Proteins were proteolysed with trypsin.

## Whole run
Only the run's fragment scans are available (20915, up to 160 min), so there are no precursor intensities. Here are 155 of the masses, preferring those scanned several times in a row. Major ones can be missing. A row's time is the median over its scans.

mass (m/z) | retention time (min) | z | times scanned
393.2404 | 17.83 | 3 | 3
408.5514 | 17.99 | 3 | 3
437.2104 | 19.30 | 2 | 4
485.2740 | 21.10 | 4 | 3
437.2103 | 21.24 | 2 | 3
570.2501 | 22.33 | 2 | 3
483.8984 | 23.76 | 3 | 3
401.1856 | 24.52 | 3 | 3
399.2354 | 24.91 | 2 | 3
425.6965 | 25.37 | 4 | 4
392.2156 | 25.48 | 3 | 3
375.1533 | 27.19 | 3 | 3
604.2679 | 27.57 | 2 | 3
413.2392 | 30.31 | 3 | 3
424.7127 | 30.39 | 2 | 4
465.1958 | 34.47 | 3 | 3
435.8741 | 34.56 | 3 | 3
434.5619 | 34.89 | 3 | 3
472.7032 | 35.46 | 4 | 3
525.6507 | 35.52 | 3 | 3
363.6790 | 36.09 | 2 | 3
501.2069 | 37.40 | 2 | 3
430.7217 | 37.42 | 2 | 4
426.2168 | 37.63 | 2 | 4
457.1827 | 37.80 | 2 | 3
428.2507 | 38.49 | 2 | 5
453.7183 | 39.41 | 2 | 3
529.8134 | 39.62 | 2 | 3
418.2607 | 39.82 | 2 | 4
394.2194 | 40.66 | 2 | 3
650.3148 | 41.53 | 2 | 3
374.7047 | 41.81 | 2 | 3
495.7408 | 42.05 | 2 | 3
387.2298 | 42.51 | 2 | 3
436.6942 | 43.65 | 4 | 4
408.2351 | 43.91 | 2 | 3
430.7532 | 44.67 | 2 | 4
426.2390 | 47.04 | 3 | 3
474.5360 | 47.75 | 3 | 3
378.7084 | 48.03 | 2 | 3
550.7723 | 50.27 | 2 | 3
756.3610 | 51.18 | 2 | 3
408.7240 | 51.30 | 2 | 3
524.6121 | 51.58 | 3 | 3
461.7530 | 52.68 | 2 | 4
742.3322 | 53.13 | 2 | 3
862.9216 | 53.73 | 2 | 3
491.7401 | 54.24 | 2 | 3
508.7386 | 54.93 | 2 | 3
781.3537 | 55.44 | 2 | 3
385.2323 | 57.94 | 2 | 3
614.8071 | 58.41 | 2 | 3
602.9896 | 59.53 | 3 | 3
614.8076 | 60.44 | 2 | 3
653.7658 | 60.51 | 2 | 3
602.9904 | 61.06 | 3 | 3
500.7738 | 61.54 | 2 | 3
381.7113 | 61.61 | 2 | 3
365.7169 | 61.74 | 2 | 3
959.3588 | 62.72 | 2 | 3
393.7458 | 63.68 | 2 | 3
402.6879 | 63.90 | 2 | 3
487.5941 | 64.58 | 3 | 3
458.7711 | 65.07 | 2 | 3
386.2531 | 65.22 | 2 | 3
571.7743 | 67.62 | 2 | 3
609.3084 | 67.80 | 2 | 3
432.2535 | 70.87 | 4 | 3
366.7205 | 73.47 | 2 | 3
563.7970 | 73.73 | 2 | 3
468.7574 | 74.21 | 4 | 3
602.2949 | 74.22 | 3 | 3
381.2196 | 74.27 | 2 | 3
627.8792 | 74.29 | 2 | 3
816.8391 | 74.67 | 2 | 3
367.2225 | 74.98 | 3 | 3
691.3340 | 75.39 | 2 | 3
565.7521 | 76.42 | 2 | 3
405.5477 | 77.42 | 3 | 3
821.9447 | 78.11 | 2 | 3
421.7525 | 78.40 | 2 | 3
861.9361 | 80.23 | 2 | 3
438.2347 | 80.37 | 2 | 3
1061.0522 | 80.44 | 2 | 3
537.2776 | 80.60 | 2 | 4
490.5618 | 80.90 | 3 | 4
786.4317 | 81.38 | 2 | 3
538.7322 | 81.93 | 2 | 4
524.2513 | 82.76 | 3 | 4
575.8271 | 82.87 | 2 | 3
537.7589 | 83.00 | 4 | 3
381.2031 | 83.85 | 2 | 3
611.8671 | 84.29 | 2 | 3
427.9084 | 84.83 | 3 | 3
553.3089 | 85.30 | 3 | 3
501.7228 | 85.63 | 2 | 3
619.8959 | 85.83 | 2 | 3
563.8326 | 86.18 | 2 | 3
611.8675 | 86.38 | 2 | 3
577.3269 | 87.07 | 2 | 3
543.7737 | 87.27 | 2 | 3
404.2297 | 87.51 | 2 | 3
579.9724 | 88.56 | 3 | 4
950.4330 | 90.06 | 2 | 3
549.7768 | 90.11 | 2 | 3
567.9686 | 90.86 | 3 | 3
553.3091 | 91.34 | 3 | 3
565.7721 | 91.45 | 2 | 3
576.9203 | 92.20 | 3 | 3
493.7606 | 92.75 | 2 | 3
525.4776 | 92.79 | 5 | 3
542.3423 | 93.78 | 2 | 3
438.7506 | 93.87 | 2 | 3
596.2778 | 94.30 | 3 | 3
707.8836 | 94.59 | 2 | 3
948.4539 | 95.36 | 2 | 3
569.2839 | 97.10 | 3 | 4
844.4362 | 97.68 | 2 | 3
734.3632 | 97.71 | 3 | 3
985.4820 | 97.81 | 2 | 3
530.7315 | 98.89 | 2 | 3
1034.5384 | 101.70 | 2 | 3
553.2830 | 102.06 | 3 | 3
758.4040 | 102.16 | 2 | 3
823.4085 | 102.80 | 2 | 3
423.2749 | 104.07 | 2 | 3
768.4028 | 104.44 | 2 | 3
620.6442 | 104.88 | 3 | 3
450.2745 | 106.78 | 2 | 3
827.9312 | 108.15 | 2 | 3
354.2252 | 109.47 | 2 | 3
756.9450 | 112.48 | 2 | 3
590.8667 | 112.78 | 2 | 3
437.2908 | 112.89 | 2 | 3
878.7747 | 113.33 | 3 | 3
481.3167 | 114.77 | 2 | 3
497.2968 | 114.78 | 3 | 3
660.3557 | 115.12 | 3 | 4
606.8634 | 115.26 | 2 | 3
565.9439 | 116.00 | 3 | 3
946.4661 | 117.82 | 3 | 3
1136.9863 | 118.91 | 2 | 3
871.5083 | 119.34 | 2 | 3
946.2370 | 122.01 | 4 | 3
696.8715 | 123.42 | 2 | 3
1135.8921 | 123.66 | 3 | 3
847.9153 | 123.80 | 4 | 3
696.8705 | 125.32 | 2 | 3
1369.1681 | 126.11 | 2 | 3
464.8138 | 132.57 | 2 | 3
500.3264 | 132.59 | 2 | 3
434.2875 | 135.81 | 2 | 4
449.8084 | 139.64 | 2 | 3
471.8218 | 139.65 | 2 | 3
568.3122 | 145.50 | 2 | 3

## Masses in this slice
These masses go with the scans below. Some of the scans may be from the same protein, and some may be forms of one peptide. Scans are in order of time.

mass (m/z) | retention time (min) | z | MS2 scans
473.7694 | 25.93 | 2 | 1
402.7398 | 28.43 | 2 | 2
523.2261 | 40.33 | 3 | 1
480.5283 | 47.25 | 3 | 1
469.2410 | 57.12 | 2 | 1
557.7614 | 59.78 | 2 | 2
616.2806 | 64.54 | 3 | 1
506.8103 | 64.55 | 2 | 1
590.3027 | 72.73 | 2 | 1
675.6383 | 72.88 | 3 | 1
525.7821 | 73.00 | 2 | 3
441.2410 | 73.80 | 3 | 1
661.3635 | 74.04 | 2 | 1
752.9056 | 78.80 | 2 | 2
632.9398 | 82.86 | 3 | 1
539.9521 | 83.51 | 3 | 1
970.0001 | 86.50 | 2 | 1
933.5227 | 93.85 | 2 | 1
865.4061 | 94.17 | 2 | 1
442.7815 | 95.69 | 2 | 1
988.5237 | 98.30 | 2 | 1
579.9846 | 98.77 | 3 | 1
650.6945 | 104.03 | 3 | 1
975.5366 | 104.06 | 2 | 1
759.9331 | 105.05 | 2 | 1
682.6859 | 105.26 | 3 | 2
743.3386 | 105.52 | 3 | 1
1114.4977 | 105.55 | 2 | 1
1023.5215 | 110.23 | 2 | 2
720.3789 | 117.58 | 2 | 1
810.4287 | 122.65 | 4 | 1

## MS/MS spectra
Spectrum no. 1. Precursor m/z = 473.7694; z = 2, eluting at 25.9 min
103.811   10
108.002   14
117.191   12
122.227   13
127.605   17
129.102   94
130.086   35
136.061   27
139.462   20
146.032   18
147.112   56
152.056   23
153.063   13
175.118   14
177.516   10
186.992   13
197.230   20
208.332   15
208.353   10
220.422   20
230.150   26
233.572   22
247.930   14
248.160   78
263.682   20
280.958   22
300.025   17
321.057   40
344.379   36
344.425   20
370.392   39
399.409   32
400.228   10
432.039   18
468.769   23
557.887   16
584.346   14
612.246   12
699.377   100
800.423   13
Sequence: SGVRAIDTK
Confidence in the match: near certain, 99%
Not ruled out: none close
Protein: Small ribosomal subunit protein uS4 (rpsD, P0A7W0, Escherichia coli)
Fragment annotation: b7 = 699.377, y1-H2O = 129.102, y2 = 248.160, y1 = 147.112, y1-NH3 = 130.086, y2-H2O = 230.150, b6 = 584.346, b8 = 800.423, b4 = 400.228

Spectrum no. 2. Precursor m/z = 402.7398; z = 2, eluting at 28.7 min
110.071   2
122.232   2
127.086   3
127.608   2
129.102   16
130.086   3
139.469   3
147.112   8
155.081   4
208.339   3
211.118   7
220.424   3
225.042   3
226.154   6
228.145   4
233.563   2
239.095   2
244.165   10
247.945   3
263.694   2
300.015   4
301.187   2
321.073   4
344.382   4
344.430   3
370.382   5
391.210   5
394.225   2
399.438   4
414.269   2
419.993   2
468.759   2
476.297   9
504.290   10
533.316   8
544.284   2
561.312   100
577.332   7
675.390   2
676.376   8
Sequence: ARYLGPK
Confidence in the match: near certain, 99%
Not ruled out: none close
Protein: Small ribosomal subunit protein uS4 (rpsD, P0A7W0, Escherichia coli)
Fragment annotation: b5 = 561.312, y1-H2O = 129.102, b4 = 504.290, y2 = 244.165, a4 = 476.297, a5 = 533.316, y1 = 147.112, b2-NH3 = 211.118, y5 = 577.332, y2-H2O = 226.154, b3 = 391.210, int. GP = 155.081, b2 = 228.145, int. GP-CO = 127.086, y1-NH3 = 130.086, y4 = 414.269, prec-NH3²⁺ = 394.225, y3 = 301.187, b5-NH3 = 544.284

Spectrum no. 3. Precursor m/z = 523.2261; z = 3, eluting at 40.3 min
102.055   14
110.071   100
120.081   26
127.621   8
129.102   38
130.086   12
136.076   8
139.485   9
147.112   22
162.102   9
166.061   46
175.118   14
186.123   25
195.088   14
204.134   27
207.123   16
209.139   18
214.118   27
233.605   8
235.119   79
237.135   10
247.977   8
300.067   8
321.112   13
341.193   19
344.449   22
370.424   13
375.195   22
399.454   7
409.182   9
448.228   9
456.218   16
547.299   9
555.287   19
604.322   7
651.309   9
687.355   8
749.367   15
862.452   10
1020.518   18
Sequence: KHYDEDEEFAER
Confidence in the match: very likely, 90%
Not ruled out: none close
Protein: Arginine--tRNA ligase (argS, P11875, Escherichia coli)
Fragment annotation: imm H = 110.071, imm F = 120.081, y3 = 375.195, y1 = 175.118, imm E = 102.055, y5 = 651.309, imm Y = 136.076

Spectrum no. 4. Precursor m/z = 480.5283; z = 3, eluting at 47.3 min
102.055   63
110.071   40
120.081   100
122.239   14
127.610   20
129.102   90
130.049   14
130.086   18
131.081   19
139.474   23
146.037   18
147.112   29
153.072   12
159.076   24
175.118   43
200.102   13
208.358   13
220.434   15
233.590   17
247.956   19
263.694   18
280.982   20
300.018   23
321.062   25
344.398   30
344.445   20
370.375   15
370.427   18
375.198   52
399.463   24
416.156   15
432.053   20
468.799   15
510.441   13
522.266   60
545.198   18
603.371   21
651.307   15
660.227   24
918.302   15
Against scan 3, the neutral mass is about 128.09 Da lighter. Shared peaks include that scan's y1, y3 and y5.
Sequence: HYDEDEEFAER
Confidence in the match: near certain, 99%
Not ruled out: none close
Protein: Arginine--tRNA ligase (argS, P11875, Escherichia coli)
Fragment annotation: imm F = 120.081, imm E = 102.055, y4 = 522.266, y3 = 375.198, y1 = 175.118, imm H = 110.071, b5 = 660.227, b4 = 545.198, b7 = 918.302, y5 = 651.307, b3 = 416.156

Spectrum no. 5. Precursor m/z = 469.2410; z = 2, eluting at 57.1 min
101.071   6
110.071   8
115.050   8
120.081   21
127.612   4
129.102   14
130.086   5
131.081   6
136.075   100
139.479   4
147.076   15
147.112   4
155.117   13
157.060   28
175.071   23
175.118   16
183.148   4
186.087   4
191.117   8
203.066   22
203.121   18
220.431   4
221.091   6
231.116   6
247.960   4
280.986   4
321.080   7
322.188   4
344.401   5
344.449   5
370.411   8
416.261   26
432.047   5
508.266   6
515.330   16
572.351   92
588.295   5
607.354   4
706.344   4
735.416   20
Sequence: SDYGVQLR
Confidence in the match: near certain, 99%
Not ruled out: none close
Protein: Small ribosomal subunit protein uS4 (rpsD, P0A7W0, Escherichia coli)
Fragment annotation: imm Y = 136.075, y5 = 572.351, y3 = 416.261, a2 = 175.071, b2 = 203.066, y6 = 735.416, y4 = 515.330, y1 = 175.118, imm Q = 101.071, int. YG = 221.091

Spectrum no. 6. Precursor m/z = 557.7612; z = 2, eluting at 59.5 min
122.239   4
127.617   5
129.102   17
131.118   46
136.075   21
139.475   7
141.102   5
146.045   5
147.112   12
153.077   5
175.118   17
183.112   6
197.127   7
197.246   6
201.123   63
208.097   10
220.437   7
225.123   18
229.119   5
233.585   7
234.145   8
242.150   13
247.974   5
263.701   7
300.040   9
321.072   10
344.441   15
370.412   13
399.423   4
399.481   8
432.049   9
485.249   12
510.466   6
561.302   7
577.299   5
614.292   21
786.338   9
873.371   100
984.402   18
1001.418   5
Sequence: LQSGDEYFR
Confidence in the match: near certain, 99%
Not ruled out: none close
Protein: Arginine--tRNA ligase (argS, P11875, Escherichia coli)
Fragment annotation: y7 = 873.371, imm Y = 136.075, y4 = 614.292, y8-NH3 = 984.402, b2-NH3 = 225.123, y1 = 175.118, b2 = 242.150, y3 = 485.249, y6 = 786.338

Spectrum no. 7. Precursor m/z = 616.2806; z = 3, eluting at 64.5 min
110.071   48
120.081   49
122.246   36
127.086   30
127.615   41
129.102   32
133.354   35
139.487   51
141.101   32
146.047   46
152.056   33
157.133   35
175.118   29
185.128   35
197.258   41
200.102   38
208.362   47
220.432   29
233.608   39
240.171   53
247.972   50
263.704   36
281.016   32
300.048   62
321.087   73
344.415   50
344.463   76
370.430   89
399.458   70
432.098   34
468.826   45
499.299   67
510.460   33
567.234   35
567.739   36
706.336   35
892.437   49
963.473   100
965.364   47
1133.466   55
Sequence: QAMIAAGAPADC[+119.0041]EPQVR
Confidence in the match: toss-up, 40%
Not ruled out: anything else [toss-up, 60%]
Protein: Arginine--tRNA ligase (argS, P11875, Escherichia coli), if the peptide is right
Fragment annotation: y4 = 499.299, y9 = 1133.466, y7 = 965.364, b2 = 200.102, y9²⁺ iso1 = 567.739, y9²⁺ = 567.234, y1 = 175.118

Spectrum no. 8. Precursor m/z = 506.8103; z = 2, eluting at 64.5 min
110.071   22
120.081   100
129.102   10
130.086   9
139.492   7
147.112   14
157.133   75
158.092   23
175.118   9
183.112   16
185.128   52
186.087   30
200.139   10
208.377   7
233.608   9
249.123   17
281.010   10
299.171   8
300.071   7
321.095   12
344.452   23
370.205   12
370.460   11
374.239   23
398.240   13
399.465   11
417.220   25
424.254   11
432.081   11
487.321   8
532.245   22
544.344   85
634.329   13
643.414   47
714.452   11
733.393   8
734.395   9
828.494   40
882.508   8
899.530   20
Sequence: LANAVGIGAVK
Confidence in the match: near certain, 99%
Not ruled out: none close
Protein: Arginine--tRNA ligase (argS, P11875, Escherichia coli)
Fragment annotation: y6 = 544.344, a2 = 157.133, b2 = 185.128, y7 = 643.414, y9 = 828.494, int. AN = 186.087, y4 = 374.239, int. AN-CO = 158.092, y10 = 899.530, y1 = 147.112, b4 = 370.205, y8 = 714.452, y1-H2O = 129.102, y1-NH3 = 130.086, y10-NH3 = 882.508, b3 = 299.171, y5 = 487.321

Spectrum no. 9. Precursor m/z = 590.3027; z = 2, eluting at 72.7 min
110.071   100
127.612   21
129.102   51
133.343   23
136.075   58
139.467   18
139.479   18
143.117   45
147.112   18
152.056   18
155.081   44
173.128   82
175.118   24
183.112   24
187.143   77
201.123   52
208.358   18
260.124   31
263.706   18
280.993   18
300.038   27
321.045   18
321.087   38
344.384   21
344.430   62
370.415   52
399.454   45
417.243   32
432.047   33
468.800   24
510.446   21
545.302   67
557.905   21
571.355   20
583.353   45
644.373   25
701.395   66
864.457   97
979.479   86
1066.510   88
Sequence: LSDYGVQLRE
Confidence in the match: near certain, 99%
Not ruled out: none close
Protein: Small ribosomal subunit protein uS4 (rpsD, P0A7W0, Escherichia coli)
Fragment annotation: y7 = 864.457, y9 = 1066.510, y8 = 979.479, a2 = 173.128, y4 = 545.302, y6 = 701.395, imm Y = 136.075, b2 = 201.123, y3 = 417.243, y5 = 644.373, b2-H2O = 183.112

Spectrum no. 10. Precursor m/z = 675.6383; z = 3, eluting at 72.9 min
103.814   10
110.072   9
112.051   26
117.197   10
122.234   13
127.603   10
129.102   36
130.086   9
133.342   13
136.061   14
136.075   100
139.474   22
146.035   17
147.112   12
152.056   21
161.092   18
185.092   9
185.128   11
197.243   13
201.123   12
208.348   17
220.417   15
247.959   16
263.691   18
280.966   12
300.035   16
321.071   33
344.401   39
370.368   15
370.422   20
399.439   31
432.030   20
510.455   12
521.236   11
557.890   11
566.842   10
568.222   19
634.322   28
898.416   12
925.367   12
Sequence: KDGGYLYTTTDIAC[+305.0682]AK
Confidence in the match: long shot, 35%
Not ruled out: anything else [likely, 65%]
Protein: Arginine--tRNA ligase (argS, P11875, Escherichia coli), if the peptide is right
Fragment annotation: imm Y = 136.075, y1-H2O = 129.102, b6 = 634.322, y6 = 925.367, y1 = 147.112, b8 = 898.416, y2-NH3 = 201.123, b5 = 521.236, y1-NH3 = 130.086

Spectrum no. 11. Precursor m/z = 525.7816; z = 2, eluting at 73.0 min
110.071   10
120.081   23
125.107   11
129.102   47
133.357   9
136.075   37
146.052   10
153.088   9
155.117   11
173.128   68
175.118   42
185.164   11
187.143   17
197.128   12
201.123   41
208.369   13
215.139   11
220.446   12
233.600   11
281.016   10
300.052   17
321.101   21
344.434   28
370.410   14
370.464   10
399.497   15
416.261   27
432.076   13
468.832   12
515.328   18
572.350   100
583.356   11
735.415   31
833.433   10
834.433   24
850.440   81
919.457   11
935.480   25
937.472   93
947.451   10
Against scan 5, this peptide measures about 113.08 Da heavier. Shared peaks include that scan's y1, y3, y4, y5 and y6.
Sequence: LSDYGVQLR
Confidence in the match: near certain, 99%
Not ruled out: none close
Protein: Small ribosomal subunit protein uS4 (rpsD, P0A7W0, Escherichia coli)
Fragment annotation: y5 = 572.350, y8 = 937.472, y7 = 850.440, a2 = 173.128, y1 = 175.118, b2 = 201.123, imm Y = 136.075, y6 = 735.415, y3 = 416.261, y4 = 515.328, y8-H2O = 919.457

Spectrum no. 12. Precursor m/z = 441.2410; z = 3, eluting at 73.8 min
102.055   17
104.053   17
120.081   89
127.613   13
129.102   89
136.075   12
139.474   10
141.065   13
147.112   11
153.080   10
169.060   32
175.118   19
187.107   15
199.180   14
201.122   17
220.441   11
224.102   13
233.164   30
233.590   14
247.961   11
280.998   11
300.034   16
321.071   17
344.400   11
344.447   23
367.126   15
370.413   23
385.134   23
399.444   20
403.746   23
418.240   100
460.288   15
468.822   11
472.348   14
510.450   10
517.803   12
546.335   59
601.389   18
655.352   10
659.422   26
Sequence: EGTDLFLKSGVR
Confidence in the match: near certain, 99%
Not ruled out: none close
Protein: Small ribosomal subunit protein uS4 (rpsD, P0A7W0, Escherichia coli)
Fragment annotation: y4 = 418.240, imm F = 120.081, y5 = 546.335, b2-H2O = 169.060, y6 = 659.422, b4-H2O = 385.134, y7²⁺ = 403.746, y1 = 175.118, a1 = 102.055, y8²⁺ = 460.288, y9²⁺ = 517.803

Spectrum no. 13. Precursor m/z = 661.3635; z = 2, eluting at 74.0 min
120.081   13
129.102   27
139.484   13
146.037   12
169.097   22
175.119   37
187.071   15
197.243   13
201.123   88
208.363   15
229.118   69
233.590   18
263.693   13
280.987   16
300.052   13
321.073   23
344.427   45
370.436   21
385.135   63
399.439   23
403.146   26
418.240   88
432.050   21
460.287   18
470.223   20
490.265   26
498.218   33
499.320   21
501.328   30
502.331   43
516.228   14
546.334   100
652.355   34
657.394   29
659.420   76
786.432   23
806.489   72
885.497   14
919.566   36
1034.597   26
The same neutral mass as scan 12, in a different charge state and at about the same time. The peaks in common include that scan's y1, y4, y5, y6 and y8²⁺.
Sequence: EGTDLFLKSGVR
Confidence in the match: very likely, 90%
Not ruled out: none close
Protein: Small ribosomal subunit protein uS4 (rpsD, P0A7W0, Escherichia coli)
Fragment annotation: y5 = 546.334, int. DL-CO = 201.123, y4 = 418.240, y6 = 659.420, y7 = 806.489, int. DL = 229.118, b4-H2O = 385.135, y1 = 175.119, y8 = 919.566, prec-H2O²⁺ = 652.355, b5-H2O = 498.218, b4 = 403.146, y9 = 1034.597, y8²⁺ = 460.287, b2 = 187.071, b5 = 516.228, imm F = 120.081

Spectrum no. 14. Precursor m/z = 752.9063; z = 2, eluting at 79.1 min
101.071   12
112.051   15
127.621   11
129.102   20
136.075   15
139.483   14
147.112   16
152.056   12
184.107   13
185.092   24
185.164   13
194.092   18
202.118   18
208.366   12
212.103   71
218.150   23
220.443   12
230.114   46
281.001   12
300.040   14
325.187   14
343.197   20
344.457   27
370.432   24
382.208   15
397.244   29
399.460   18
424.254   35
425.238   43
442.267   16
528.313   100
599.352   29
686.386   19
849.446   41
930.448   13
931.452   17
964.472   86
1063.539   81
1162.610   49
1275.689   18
Sequence: QTIVVDYSAPNVAK
Confidence in the match: near certain, 99%
Not ruled out: none close
Protein: Arginine--tRNA ligase (argS, P11875, Escherichia coli)
Fragment annotation: y5 = 528.313, y9 = 964.472, y10 = 1063.539, b2-H2O = 212.103, y11 = 1162.610, b2 = 230.114, b4-NH3 = 425.238, y8 = 849.446, b4-H2O = 424.254, y6 = 599.352, y2 = 218.150, b3 = 343.197, y1-H2O = 129.102, y7 = 686.386, y12 = 1275.689, a2 = 202.118, b4 = 442.267, y1 = 147.112, int. APNV = 382.208, imm Y = 136.075, b3-H2O = 325.187, a1 = 101.071

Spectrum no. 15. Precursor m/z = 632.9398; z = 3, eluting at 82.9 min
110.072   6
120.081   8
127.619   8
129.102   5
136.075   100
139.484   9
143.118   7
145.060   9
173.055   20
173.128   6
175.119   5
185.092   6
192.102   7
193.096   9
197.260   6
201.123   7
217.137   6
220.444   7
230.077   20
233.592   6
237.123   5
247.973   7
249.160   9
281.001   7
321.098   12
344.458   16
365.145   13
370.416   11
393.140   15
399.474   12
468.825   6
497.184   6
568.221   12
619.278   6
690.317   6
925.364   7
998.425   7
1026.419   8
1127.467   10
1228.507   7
Sequence: DGGYLYTTTDIAC[+305.0682]AK
Confidence in the match: very likely, 85%
Not ruled out: anything else [long shot, 15%]
Protein: Arginine--tRNA ligase (argS, P11875, Escherichia coli)
Fragment annotation: imm Y = 136.075, b3 = 230.077, b2 = 173.055, b4 = 393.140, a4 = 365.145, y8 = 1127.467, a2 = 145.060, y7 = 1026.419, y9 = 1228.507, y6 = 925.364, y2-NH3 = 201.123, y1-H2O = 129.102

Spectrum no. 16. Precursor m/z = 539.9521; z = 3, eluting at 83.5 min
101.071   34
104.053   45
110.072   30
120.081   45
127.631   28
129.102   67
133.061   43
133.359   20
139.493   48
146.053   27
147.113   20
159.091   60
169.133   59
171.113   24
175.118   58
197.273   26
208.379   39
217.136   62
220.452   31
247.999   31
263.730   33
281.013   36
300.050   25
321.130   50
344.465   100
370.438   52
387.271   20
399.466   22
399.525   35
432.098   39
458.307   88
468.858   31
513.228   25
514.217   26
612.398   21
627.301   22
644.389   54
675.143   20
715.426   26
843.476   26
Sequence: QHQHLMQAWAIVR
Confidence in the match: near certain, 99%
Not ruled out: none close
Protein: Arginine--tRNA ligase (argS, P11875, Escherichia coli)
Fragment annotation: y4 = 458.307, imm W = 159.091, y1 = 175.118, y5 = 644.389, imm M = 104.053, a1 = 101.071, imm H = 110.072, b4-NH3 = 514.217, y6 = 715.426, y7 = 843.476, b4-H2O = 513.228, b5-NH3 = 627.301, y3 = 387.271

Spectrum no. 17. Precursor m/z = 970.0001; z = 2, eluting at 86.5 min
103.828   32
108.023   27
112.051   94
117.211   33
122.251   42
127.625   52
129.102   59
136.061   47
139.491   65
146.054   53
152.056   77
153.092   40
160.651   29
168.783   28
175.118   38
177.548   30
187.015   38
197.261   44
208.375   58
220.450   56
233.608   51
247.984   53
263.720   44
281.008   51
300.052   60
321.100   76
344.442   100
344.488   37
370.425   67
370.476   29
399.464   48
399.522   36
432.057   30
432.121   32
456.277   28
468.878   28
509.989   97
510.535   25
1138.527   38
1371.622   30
Sequence: KLVDITMTQNQITYDR
Confidence in the match: toss-up, 60%
Not ruled out: anything else [toss-up, 40%]
Protein: Arginine--tRNA ligase (argS, P11875, Escherichia coli), if the peptide is right
Fragment annotation: y1 = 175.118, y9 = 1138.527, b4 = 456.277

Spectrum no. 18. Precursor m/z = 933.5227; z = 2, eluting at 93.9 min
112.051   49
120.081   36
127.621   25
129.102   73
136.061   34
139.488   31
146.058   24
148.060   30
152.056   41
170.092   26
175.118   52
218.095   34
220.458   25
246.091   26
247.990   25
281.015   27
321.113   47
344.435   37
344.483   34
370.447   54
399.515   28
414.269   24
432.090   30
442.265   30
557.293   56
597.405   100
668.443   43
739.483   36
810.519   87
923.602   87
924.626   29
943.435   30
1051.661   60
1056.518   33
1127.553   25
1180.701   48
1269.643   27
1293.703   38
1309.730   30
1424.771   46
Sequence: KAEIDEEQLAAAPVIIR
Confidence in the match: near certain, 99%
Not ruled out: none close
Protein: Arginine--tRNA ligase (argS, P11875, Escherichia coli)
Fragment annotation: y5 = 597.405, y8 = 810.519, y9 = 923.602, y10 = 1051.661, b5 = 557.293, y1 = 175.118, y11 = 1180.701, y13 = 1424.771, y6 = 668.443, y7 = 739.483, b9 = 1056.518, b8 = 943.435, b4 = 442.265, b10 = 1127.553, a4 = 414.269

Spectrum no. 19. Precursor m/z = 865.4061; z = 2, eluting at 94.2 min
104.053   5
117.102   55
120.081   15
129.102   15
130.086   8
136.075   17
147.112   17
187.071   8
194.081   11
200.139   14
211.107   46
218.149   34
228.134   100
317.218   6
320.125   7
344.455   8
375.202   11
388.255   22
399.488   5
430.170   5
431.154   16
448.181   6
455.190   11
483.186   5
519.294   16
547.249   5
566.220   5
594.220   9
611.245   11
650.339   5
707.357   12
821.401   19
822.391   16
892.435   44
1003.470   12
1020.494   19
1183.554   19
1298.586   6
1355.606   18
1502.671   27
Sequence: VQFGDYQANGMMAVAK
Confidence in the match: near certain, 99%
Not ruled out: none close
Protein: Arginine--tRNA ligase (argS, P11875, Escherichia coli)
Fragment annotation: b2 = 228.134, b2-NH3 = 211.107, y9 = 892.435, y2 = 218.149, y14 = 1502.671, y4 = 388.255, y10 = 1020.494, y8 = 821.401, y11 = 1183.554, y13 = 1355.606, y1 = 147.112, imm Y = 136.075, y5 = 519.294, y1-H2O = 129.102, imm F = 120.081, a2 = 200.139, y7 = 707.357, y10-NH3 = 1003.470, b3 = 375.202, y1-NH3 = 130.086, int. FGD = 320.125, y12 = 1298.586, int. QFGD = 448.181, y3 = 317.218, y6 = 650.339, b5 = 547.249, imm M = 104.053, int. FGDY = 483.186

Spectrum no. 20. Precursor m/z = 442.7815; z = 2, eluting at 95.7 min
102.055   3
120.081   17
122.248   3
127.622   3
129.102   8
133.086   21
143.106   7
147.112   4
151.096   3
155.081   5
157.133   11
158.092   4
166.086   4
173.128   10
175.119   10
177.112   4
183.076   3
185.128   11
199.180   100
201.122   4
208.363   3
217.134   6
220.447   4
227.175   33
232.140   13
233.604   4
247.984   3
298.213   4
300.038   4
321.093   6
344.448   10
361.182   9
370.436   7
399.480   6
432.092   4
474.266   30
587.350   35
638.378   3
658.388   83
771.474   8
Sequence: LLALLEGR
Confidence in the match: near certain, 99%
Not ruled out: none close
Protein: Small ribosomal subunit protein uS4 (rpsD, P0A7W0, Escherichia coli)
Fragment annotation: a2 = 199.180, y6 = 658.388, y5 = 587.350, b2 = 227.175, y4 = 474.266, y2 = 232.140, int. LA-CO = 157.133, int. LA = 185.128, y1 = 175.119, y3 = 361.182, y7 = 771.474, y1-NH3 = 158.092, b3 = 298.213, imm E = 102.055

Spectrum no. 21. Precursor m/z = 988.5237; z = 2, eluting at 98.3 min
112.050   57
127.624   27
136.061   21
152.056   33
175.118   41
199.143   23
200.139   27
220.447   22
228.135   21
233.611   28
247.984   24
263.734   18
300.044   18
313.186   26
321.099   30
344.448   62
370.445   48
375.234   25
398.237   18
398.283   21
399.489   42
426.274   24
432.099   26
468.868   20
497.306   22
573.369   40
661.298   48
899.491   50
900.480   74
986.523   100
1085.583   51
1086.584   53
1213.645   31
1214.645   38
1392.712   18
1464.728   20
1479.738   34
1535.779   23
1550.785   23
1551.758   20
Sequence: none found

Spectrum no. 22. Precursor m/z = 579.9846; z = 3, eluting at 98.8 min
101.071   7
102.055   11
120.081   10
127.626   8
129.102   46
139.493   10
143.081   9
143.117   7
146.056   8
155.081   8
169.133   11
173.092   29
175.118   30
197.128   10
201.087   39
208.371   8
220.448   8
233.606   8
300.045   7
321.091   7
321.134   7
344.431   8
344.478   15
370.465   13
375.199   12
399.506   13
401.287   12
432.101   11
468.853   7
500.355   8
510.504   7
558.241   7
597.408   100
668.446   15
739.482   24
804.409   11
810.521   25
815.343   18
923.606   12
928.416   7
Compared with scan 18, the neutral mass is about 128.10 Da lighter. Recurring here: that scan's y1, y5, y6, y7, y8 and y9. Moved by the same mass: that scan's b8 to 815.343 (b7 here).
Sequence: AEIDEEQLAAAPVIIR
Confidence in the match: near certain, 99%
Not ruled out: none close
Protein: Arginine--tRNA ligase (argS, P11875, Escherichia coli)
Fragment annotation: y5 = 597.408, b2 = 201.087, y1 = 175.118, a2 = 173.092, y8 = 810.521, y7 = 739.482, b7 = 815.343, y6 = 668.446, y9 = 923.606, y3 = 401.287, imm E = 102.055, int. PV-CO = 169.133, int. PV = 197.128, int. AA = 143.081, y4 = 500.355, b5 = 558.241, imm Q = 101.071

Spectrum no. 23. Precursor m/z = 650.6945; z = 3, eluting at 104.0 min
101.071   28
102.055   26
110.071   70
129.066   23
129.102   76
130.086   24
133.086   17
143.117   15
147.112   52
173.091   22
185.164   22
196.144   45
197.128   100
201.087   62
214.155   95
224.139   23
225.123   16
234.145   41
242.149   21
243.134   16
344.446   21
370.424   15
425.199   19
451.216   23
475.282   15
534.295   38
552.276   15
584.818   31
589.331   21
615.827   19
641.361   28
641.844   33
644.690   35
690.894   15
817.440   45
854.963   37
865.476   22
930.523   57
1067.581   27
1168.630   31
Sequence: QLAEQVLTHLDLNGIASK
Confidence in the match: near certain, 99%
Not ruled out: none close
Protein: Arginine--tRNA ligase (argS, P11875, Escherichia coli)
Fragment annotation: a2 = 214.155, y1-H2O = 129.102, imm H = 110.071, int. AE = 201.087, y9 = 930.523, y1 = 147.112, y8 = 817.440, y2 = 234.145, y10²⁺ = 534.295, y16²⁺ = 854.963, prec-H2O³⁺ = 644.690, y11 = 1168.630, y11²⁺ = 584.818, a1 = 101.071, y12²⁺ = 641.361, y10 = 1067.581, imm E = 102.055, y1-NH3 = 130.086, b2-H2O = 224.139, b8-H2O = 865.476, int. AE-CO = 173.091, b2 = 242.149, y6 = 589.331, b4-NH3 = 425.199, b11-H2O²⁺ = 615.827, b2-NH3 = 225.123, b5-H2O = 552.276, y5 = 475.282, y13²⁺ = 690.894

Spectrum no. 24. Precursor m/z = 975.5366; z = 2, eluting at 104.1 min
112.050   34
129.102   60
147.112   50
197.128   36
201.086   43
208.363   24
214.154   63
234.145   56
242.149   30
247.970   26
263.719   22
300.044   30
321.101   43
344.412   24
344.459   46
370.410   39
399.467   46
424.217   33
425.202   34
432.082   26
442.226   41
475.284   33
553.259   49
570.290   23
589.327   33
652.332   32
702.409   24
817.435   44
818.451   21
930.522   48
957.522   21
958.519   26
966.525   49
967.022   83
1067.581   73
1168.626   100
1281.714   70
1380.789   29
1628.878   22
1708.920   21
Same neutral mass as scan 23, in a different charge state and at about the same time. The peaks in common include scan 23's y1, y2, y5, y6, y8, y9, y10 and y11.
Sequence: QLAEQVLTHLDLNGIASK
Confidence in the match: near certain, 99%
Not ruled out: none close
Protein: Arginine--tRNA ligase (argS, P11875, Escherichia coli)
Fragment annotation: y11 = 1168.626, prec-NH3²⁺ = 967.022, y10 = 1067.581, y12 = 1281.714, a2 = 214.154, y1-H2O = 129.102, y2 = 234.145, y1 = 147.112, b5-NH3 = 553.259, prec-H2O²⁺ = 966.525, y9 = 930.522, y8 = 817.435, int. AE = 201.086, b4 = 442.226, b4-NH3 = 425.202, y6 = 589.327, b4-H2O = 424.217, y5 = 475.284, b6-NH3 = 652.332, b2 = 242.149, y13 = 1380.789, y7 = 702.409, b5 = 570.290, b15-NH3 = 1628.878, y16 = 1708.920

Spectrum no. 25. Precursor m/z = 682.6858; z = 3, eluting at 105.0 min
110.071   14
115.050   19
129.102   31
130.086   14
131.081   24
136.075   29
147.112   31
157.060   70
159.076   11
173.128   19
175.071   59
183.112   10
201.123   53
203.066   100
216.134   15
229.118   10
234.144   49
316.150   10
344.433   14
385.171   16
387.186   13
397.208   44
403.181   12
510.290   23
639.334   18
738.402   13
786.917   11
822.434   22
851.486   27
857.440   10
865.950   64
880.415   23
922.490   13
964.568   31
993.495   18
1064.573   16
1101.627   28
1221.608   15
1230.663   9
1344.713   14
Sequence: SDLSADINEHLIVELYSK
Confidence in the match: near certain, 99%
Not ruled out: none close
Protein: Small ribosomal subunit protein uS4 (rpsD, P0A7W0, Escherichia coli)
Fragment annotation: b2 = 203.066, y15²⁺ = 865.950, a2 = 175.071, int. LS = 201.123, y2 = 234.144, y3 = 397.208, y1-H2O = 129.102, y1 = 147.112, y8 = 964.568, imm Y = 136.075, y9 = 1101.627, y7 = 851.486, int. SA-CO = 131.081, y4 = 510.290, y14²⁺ = 822.434, int. LS-CO = 173.128, y5 = 639.334, b4-H2O = 385.171, y2-H2O = 216.134, y11 = 1344.713, y1-NH3 = 130.086, imm H = 110.071, y16²⁺ = 922.490, int. DLSA = 387.186, y6 = 738.402, b4 = 403.181, int. SA = 159.076, y13²⁺ = 786.917, int. LS-H2O = 183.112, b3 = 316.150, int. DL = 229.118, y15-NH3²⁺ = 857.440, y10 = 1230.663

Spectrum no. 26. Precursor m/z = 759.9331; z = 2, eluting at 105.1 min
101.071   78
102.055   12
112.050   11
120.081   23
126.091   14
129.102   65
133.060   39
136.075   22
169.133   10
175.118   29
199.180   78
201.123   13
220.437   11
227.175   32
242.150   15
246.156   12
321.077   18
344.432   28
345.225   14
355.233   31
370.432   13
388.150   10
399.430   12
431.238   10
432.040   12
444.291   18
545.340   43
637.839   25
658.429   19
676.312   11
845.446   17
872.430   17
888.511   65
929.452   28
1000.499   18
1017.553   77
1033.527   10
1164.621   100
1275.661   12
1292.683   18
Sequence: LLQFEETLTVVAR
Confidence in the match: near certain, 99%
Not ruled out: none close
Protein: Arginine--tRNA ligase (argS, P11875, Escherichia coli)
Fragment annotation: y10 = 1164.621, imm Q = 101.071, a2 = 199.180, y9 = 1017.553, y8 = 888.511, y5 = 545.340, b2 = 227.175, b3 = 355.233, y1 = 175.118, y11-H2O²⁺ = 637.839, imm F = 120.081, y6 = 658.429, y11 = 1292.683, y4 = 444.291, int. LQ = 242.150, y3 = 345.225, int. TV = 201.123, y11-NH3 = 1275.661, imm E = 102.055, y2 = 246.156

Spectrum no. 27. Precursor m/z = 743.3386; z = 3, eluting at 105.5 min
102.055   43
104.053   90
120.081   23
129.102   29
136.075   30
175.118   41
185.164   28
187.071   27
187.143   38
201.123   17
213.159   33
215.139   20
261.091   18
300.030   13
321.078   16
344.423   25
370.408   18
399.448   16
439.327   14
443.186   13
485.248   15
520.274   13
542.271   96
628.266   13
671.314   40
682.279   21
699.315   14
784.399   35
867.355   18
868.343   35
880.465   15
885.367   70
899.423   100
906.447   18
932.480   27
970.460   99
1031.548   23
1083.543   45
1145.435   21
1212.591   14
Sequence: QQQENAGEMELADLEGFYR
Confidence in the match: near certain, 99%
Not ruled out: none close
Protein: Arginine--tRNA ligase (argS, P11875, Escherichia coli)
Fragment annotation: y7 = 899.423, y8 = 970.460, y4 = 542.271, imm M = 104.053, b8 = 885.367, y9 = 1083.543, imm E = 102.055, y1 = 175.118, y5 = 671.314, y6 = 784.399, b8-NH3 = 868.343, imm Y = 136.075, int. GE = 187.071, imm F = 120.081, b10 = 1145.435, b6-NH3 = 682.279, b8-H2O = 867.355, int. EM = 261.091, y3 = 485.248, y10 = 1212.591, b5 = 628.266, int. QENA = 443.186

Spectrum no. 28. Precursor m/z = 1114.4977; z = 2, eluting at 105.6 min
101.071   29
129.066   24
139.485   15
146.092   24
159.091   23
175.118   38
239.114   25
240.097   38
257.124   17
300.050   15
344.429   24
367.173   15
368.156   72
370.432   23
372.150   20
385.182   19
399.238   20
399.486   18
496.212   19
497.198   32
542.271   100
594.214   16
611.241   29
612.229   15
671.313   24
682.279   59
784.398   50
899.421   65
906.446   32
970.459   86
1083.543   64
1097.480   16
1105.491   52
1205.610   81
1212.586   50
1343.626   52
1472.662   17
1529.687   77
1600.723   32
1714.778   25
Same neutral mass as scan 27, in a different charge state and at about the same time. Shared peaks include that scan's y1, y4, y5, y6, y7, y8, y9 and y10.
Sequence: QQQENAGEMELADLEGFYR
Confidence in the match: near certain, 99%
Not ruled out: none close
Protein: Arginine--tRNA ligase (argS, P11875, Escherichia coli)
Fragment annotation: y4 = 542.271, y8 = 970.459, y13 = 1529.687, b3-NH3 = 368.156, y7 = 899.421, y9 = 1083.543, b6-NH3 = 682.279, y11 = 1343.626, prec-H2O²⁺ = 1105.491, y6 = 784.398, y10 = 1212.586, b2-NH3 = 240.097, y1 = 175.118, y14 = 1600.723, b4-NH3 = 497.198, b5-NH3 = 611.241, a1 = 101.071, y15 = 1714.778, b2-H2O = 239.114, y5 = 671.313, int. AG = 129.066, int. QEN = 372.150, b4-H2O = 496.212, b3 = 385.182, b2 = 257.124, y12 = 1472.662, b3-H2O = 367.173

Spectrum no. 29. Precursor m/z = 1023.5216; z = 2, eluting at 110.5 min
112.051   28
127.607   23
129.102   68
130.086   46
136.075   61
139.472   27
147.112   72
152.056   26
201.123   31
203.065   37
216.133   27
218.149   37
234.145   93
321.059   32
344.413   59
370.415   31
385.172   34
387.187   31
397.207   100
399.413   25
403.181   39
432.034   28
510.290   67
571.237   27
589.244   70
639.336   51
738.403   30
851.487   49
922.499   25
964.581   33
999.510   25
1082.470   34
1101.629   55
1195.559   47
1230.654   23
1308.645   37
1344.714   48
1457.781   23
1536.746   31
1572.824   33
The same neutral mass as scan 25, at another charge, but 5 min later. The peaks in common include that scan's y5, y6, y7, y8, y9, y10, y11 and y16²⁺.
Sequence: SDLSADINEHLIVELYSK
Confidence in the match: near certain, 99%
Not ruled out: none close
Protein: Small ribosomal subunit protein uS4 (rpsD, P0A7W0, Escherichia coli)
Fragment annotation: y3 = 397.207, y2 = 234.145, y1 = 147.112, b6 = 589.244, y1-H2O = 129.102, y4 = 510.290, imm Y = 136.075, y9 = 1101.629, y5 = 639.336, y7 = 851.487, y11 = 1344.714, b11 = 1195.559, y1-NH3 = 130.086, b4 = 403.181, b12 = 1308.645, b2 = 203.065, b4-H2O = 385.172, b10 = 1082.470, y13 = 1572.824, y8 = 964.581, b14 = 1536.746, int. DLSA = 387.187, int. LS = 201.123, y6 = 738.403, b6-H2O = 571.237, y2-H2O = 216.133, y16²⁺ = 922.499, y10 = 1230.654, y12 = 1457.781

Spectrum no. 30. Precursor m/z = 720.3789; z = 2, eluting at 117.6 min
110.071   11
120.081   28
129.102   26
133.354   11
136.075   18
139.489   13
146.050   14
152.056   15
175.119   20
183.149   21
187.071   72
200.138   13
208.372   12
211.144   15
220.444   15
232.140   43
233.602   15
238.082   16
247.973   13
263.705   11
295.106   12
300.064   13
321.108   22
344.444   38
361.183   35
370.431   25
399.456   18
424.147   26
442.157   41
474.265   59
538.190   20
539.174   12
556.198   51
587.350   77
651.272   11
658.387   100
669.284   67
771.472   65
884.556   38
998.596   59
Relative to scan 20, this peptide measures about 555.19 Da heavier. Recurring here: scan 20's y1, y2, y3, y4, y5, y6 and y7.
Sequence: GN[-17.0265]TGENLLALLEGR
Confidence in the match: likely, 70%
Not ruled out: anything else [long shot, 30%]
Protein: Small ribosomal subunit protein uS4 (rpsD, P0A7W0, Escherichia coli), if the peptide is right
Fragment annotation: y6 = 658.387, y5 = 587.350, int. GE = 187.071, b7 = 669.284, y7 = 771.472, y4 = 474.265, y9 = 998.596, b6 = 556.198, y2 = 232.140, b5 = 442.157, y8 = 884.556, y3 = 361.183, b5-H2O = 424.147, y1 = 175.119, b6-H2O = 538.190, b3-H2O = 238.082, b6-NH3 = 539.174, b4-H2O = 295.106, b7-H2O = 651.272

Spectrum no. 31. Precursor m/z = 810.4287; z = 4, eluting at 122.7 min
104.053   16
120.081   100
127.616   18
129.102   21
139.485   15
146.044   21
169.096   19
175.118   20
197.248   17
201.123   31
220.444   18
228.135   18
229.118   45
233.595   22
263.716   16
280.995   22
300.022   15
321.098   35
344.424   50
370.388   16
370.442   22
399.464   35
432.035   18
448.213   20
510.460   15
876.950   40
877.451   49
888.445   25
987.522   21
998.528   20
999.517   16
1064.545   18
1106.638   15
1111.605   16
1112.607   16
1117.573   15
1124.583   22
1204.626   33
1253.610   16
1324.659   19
Sequence: VEIAGPGFINIFLDPAFLAEHVQQALASDR
Confidence in the match: very likely, 90%
Not ruled out: none close
Protein: Arginine--tRNA ligase (argS, P11875, Escherichia coli)
Fragment annotation: imm F = 120.081, y16²⁺ iso1 = 877.451, b2 = 229.118, y16²⁺ = 876.950, a2 = 201.123, y8 = 888.445, y10 = 1124.583, y9 = 987.522, y1 = 175.118, b10 = 998.528, y4 = 448.213, int. PA = 169.096, y12 = 1324.659, int. IN = 228.135, y19²⁺ = 1064.545, b11 iso1 = 1112.607, b11 = 1111.605, y11 = 1253.610, b21-H2O²⁺ = 1117.573

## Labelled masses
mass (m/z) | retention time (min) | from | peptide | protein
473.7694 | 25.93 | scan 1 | SGVRAIDTK | rpsD
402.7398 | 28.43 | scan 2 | ARYLGPK | rpsD
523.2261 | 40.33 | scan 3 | KHYDEDEEFAER | argS
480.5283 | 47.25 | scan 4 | HYDEDEEFAER | argS
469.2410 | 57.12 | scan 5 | SDYGVQLR | rpsD
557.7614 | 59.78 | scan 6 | LQSGDEYFR | argS
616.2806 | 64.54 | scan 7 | QAMIAAGAPADC[+119.0041]EPQVR (only a guess) | argS, if the peptide is right
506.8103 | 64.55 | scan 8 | LANAVGIGAVK | argS
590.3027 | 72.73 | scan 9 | LSDYGVQLRE | rpsD
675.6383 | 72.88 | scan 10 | KDGGYLYTTTDIAC[+305.0682]AK (only a guess) | argS, if the peptide is right
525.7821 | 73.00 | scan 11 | LSDYGVQLR | rpsD
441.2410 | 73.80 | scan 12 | EGTDLFLKSGVR | rpsD
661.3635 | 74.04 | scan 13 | EGTDLFLKSGVR | rpsD
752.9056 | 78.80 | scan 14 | QTIVVDYSAPNVAK | argS
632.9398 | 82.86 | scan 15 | DGGYLYTTTDIAC[+305.0682]AK | argS
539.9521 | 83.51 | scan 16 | QHQHLMQAWAIVR | argS
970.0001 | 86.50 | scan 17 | KLVDITMTQNQITYDR (uncertain) | argS, if the peptide is right
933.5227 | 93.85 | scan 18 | KAEIDEEQLAAAPVIIR | argS
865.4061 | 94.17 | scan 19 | VQFGDYQANGMMAVAK | argS
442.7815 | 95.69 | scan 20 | LLALLEGR | rpsD
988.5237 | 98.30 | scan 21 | unlabelled | -
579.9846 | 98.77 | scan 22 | AEIDEEQLAAAPVIIR | argS
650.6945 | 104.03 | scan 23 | QLAEQVLTHLDLNGIASK | argS
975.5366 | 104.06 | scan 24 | QLAEQVLTHLDLNGIASK | argS
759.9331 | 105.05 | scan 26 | LLQFEETLTVVAR | argS
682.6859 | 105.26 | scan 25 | SDLSADINEHLIVELYSK | rpsD
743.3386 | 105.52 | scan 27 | QQQENAGEMELADLEGFYR | argS
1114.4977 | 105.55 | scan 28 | QQQENAGEMELADLEGFYR | argS
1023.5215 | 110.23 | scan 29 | SDLSADINEHLIVELYSK | rpsD
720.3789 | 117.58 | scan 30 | GN[-17.0265]TGENLLALLEGR (uncertain) | rpsD, if the peptide is right
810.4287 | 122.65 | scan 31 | VEIAGPGFINIFLDPAFLAEHVQQALASDR | argS

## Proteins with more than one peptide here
- Scans 1, 2, 5, 9, 11, 12, 13, 20, 25 and 29: 8 peptides of Small ribosomal subunit protein uS4 (rpsD, P0A7W0, Escherichia coli). These scans cover residues 2-8, 15-31, 48-57, 90-97 and 189-206 of its 206 residues. Scan 30 may belong here too.
- Scans 3, 4, 6, 8, 14, 15, 16, 18, 19, 22, 23, 24, 26, 27, 28 and 31: 14 peptides of Arginine--tRNA ligase (argS, P11875, Escherichia coli). These scans cover residues 34-49, 57-104, 113-126, 176-194, 198-209, 217-225, 308-322, 341-353, 420-430, 473-489 and 500-512 of its 577 residues. Scans 7, 10 and 17 may belong here too.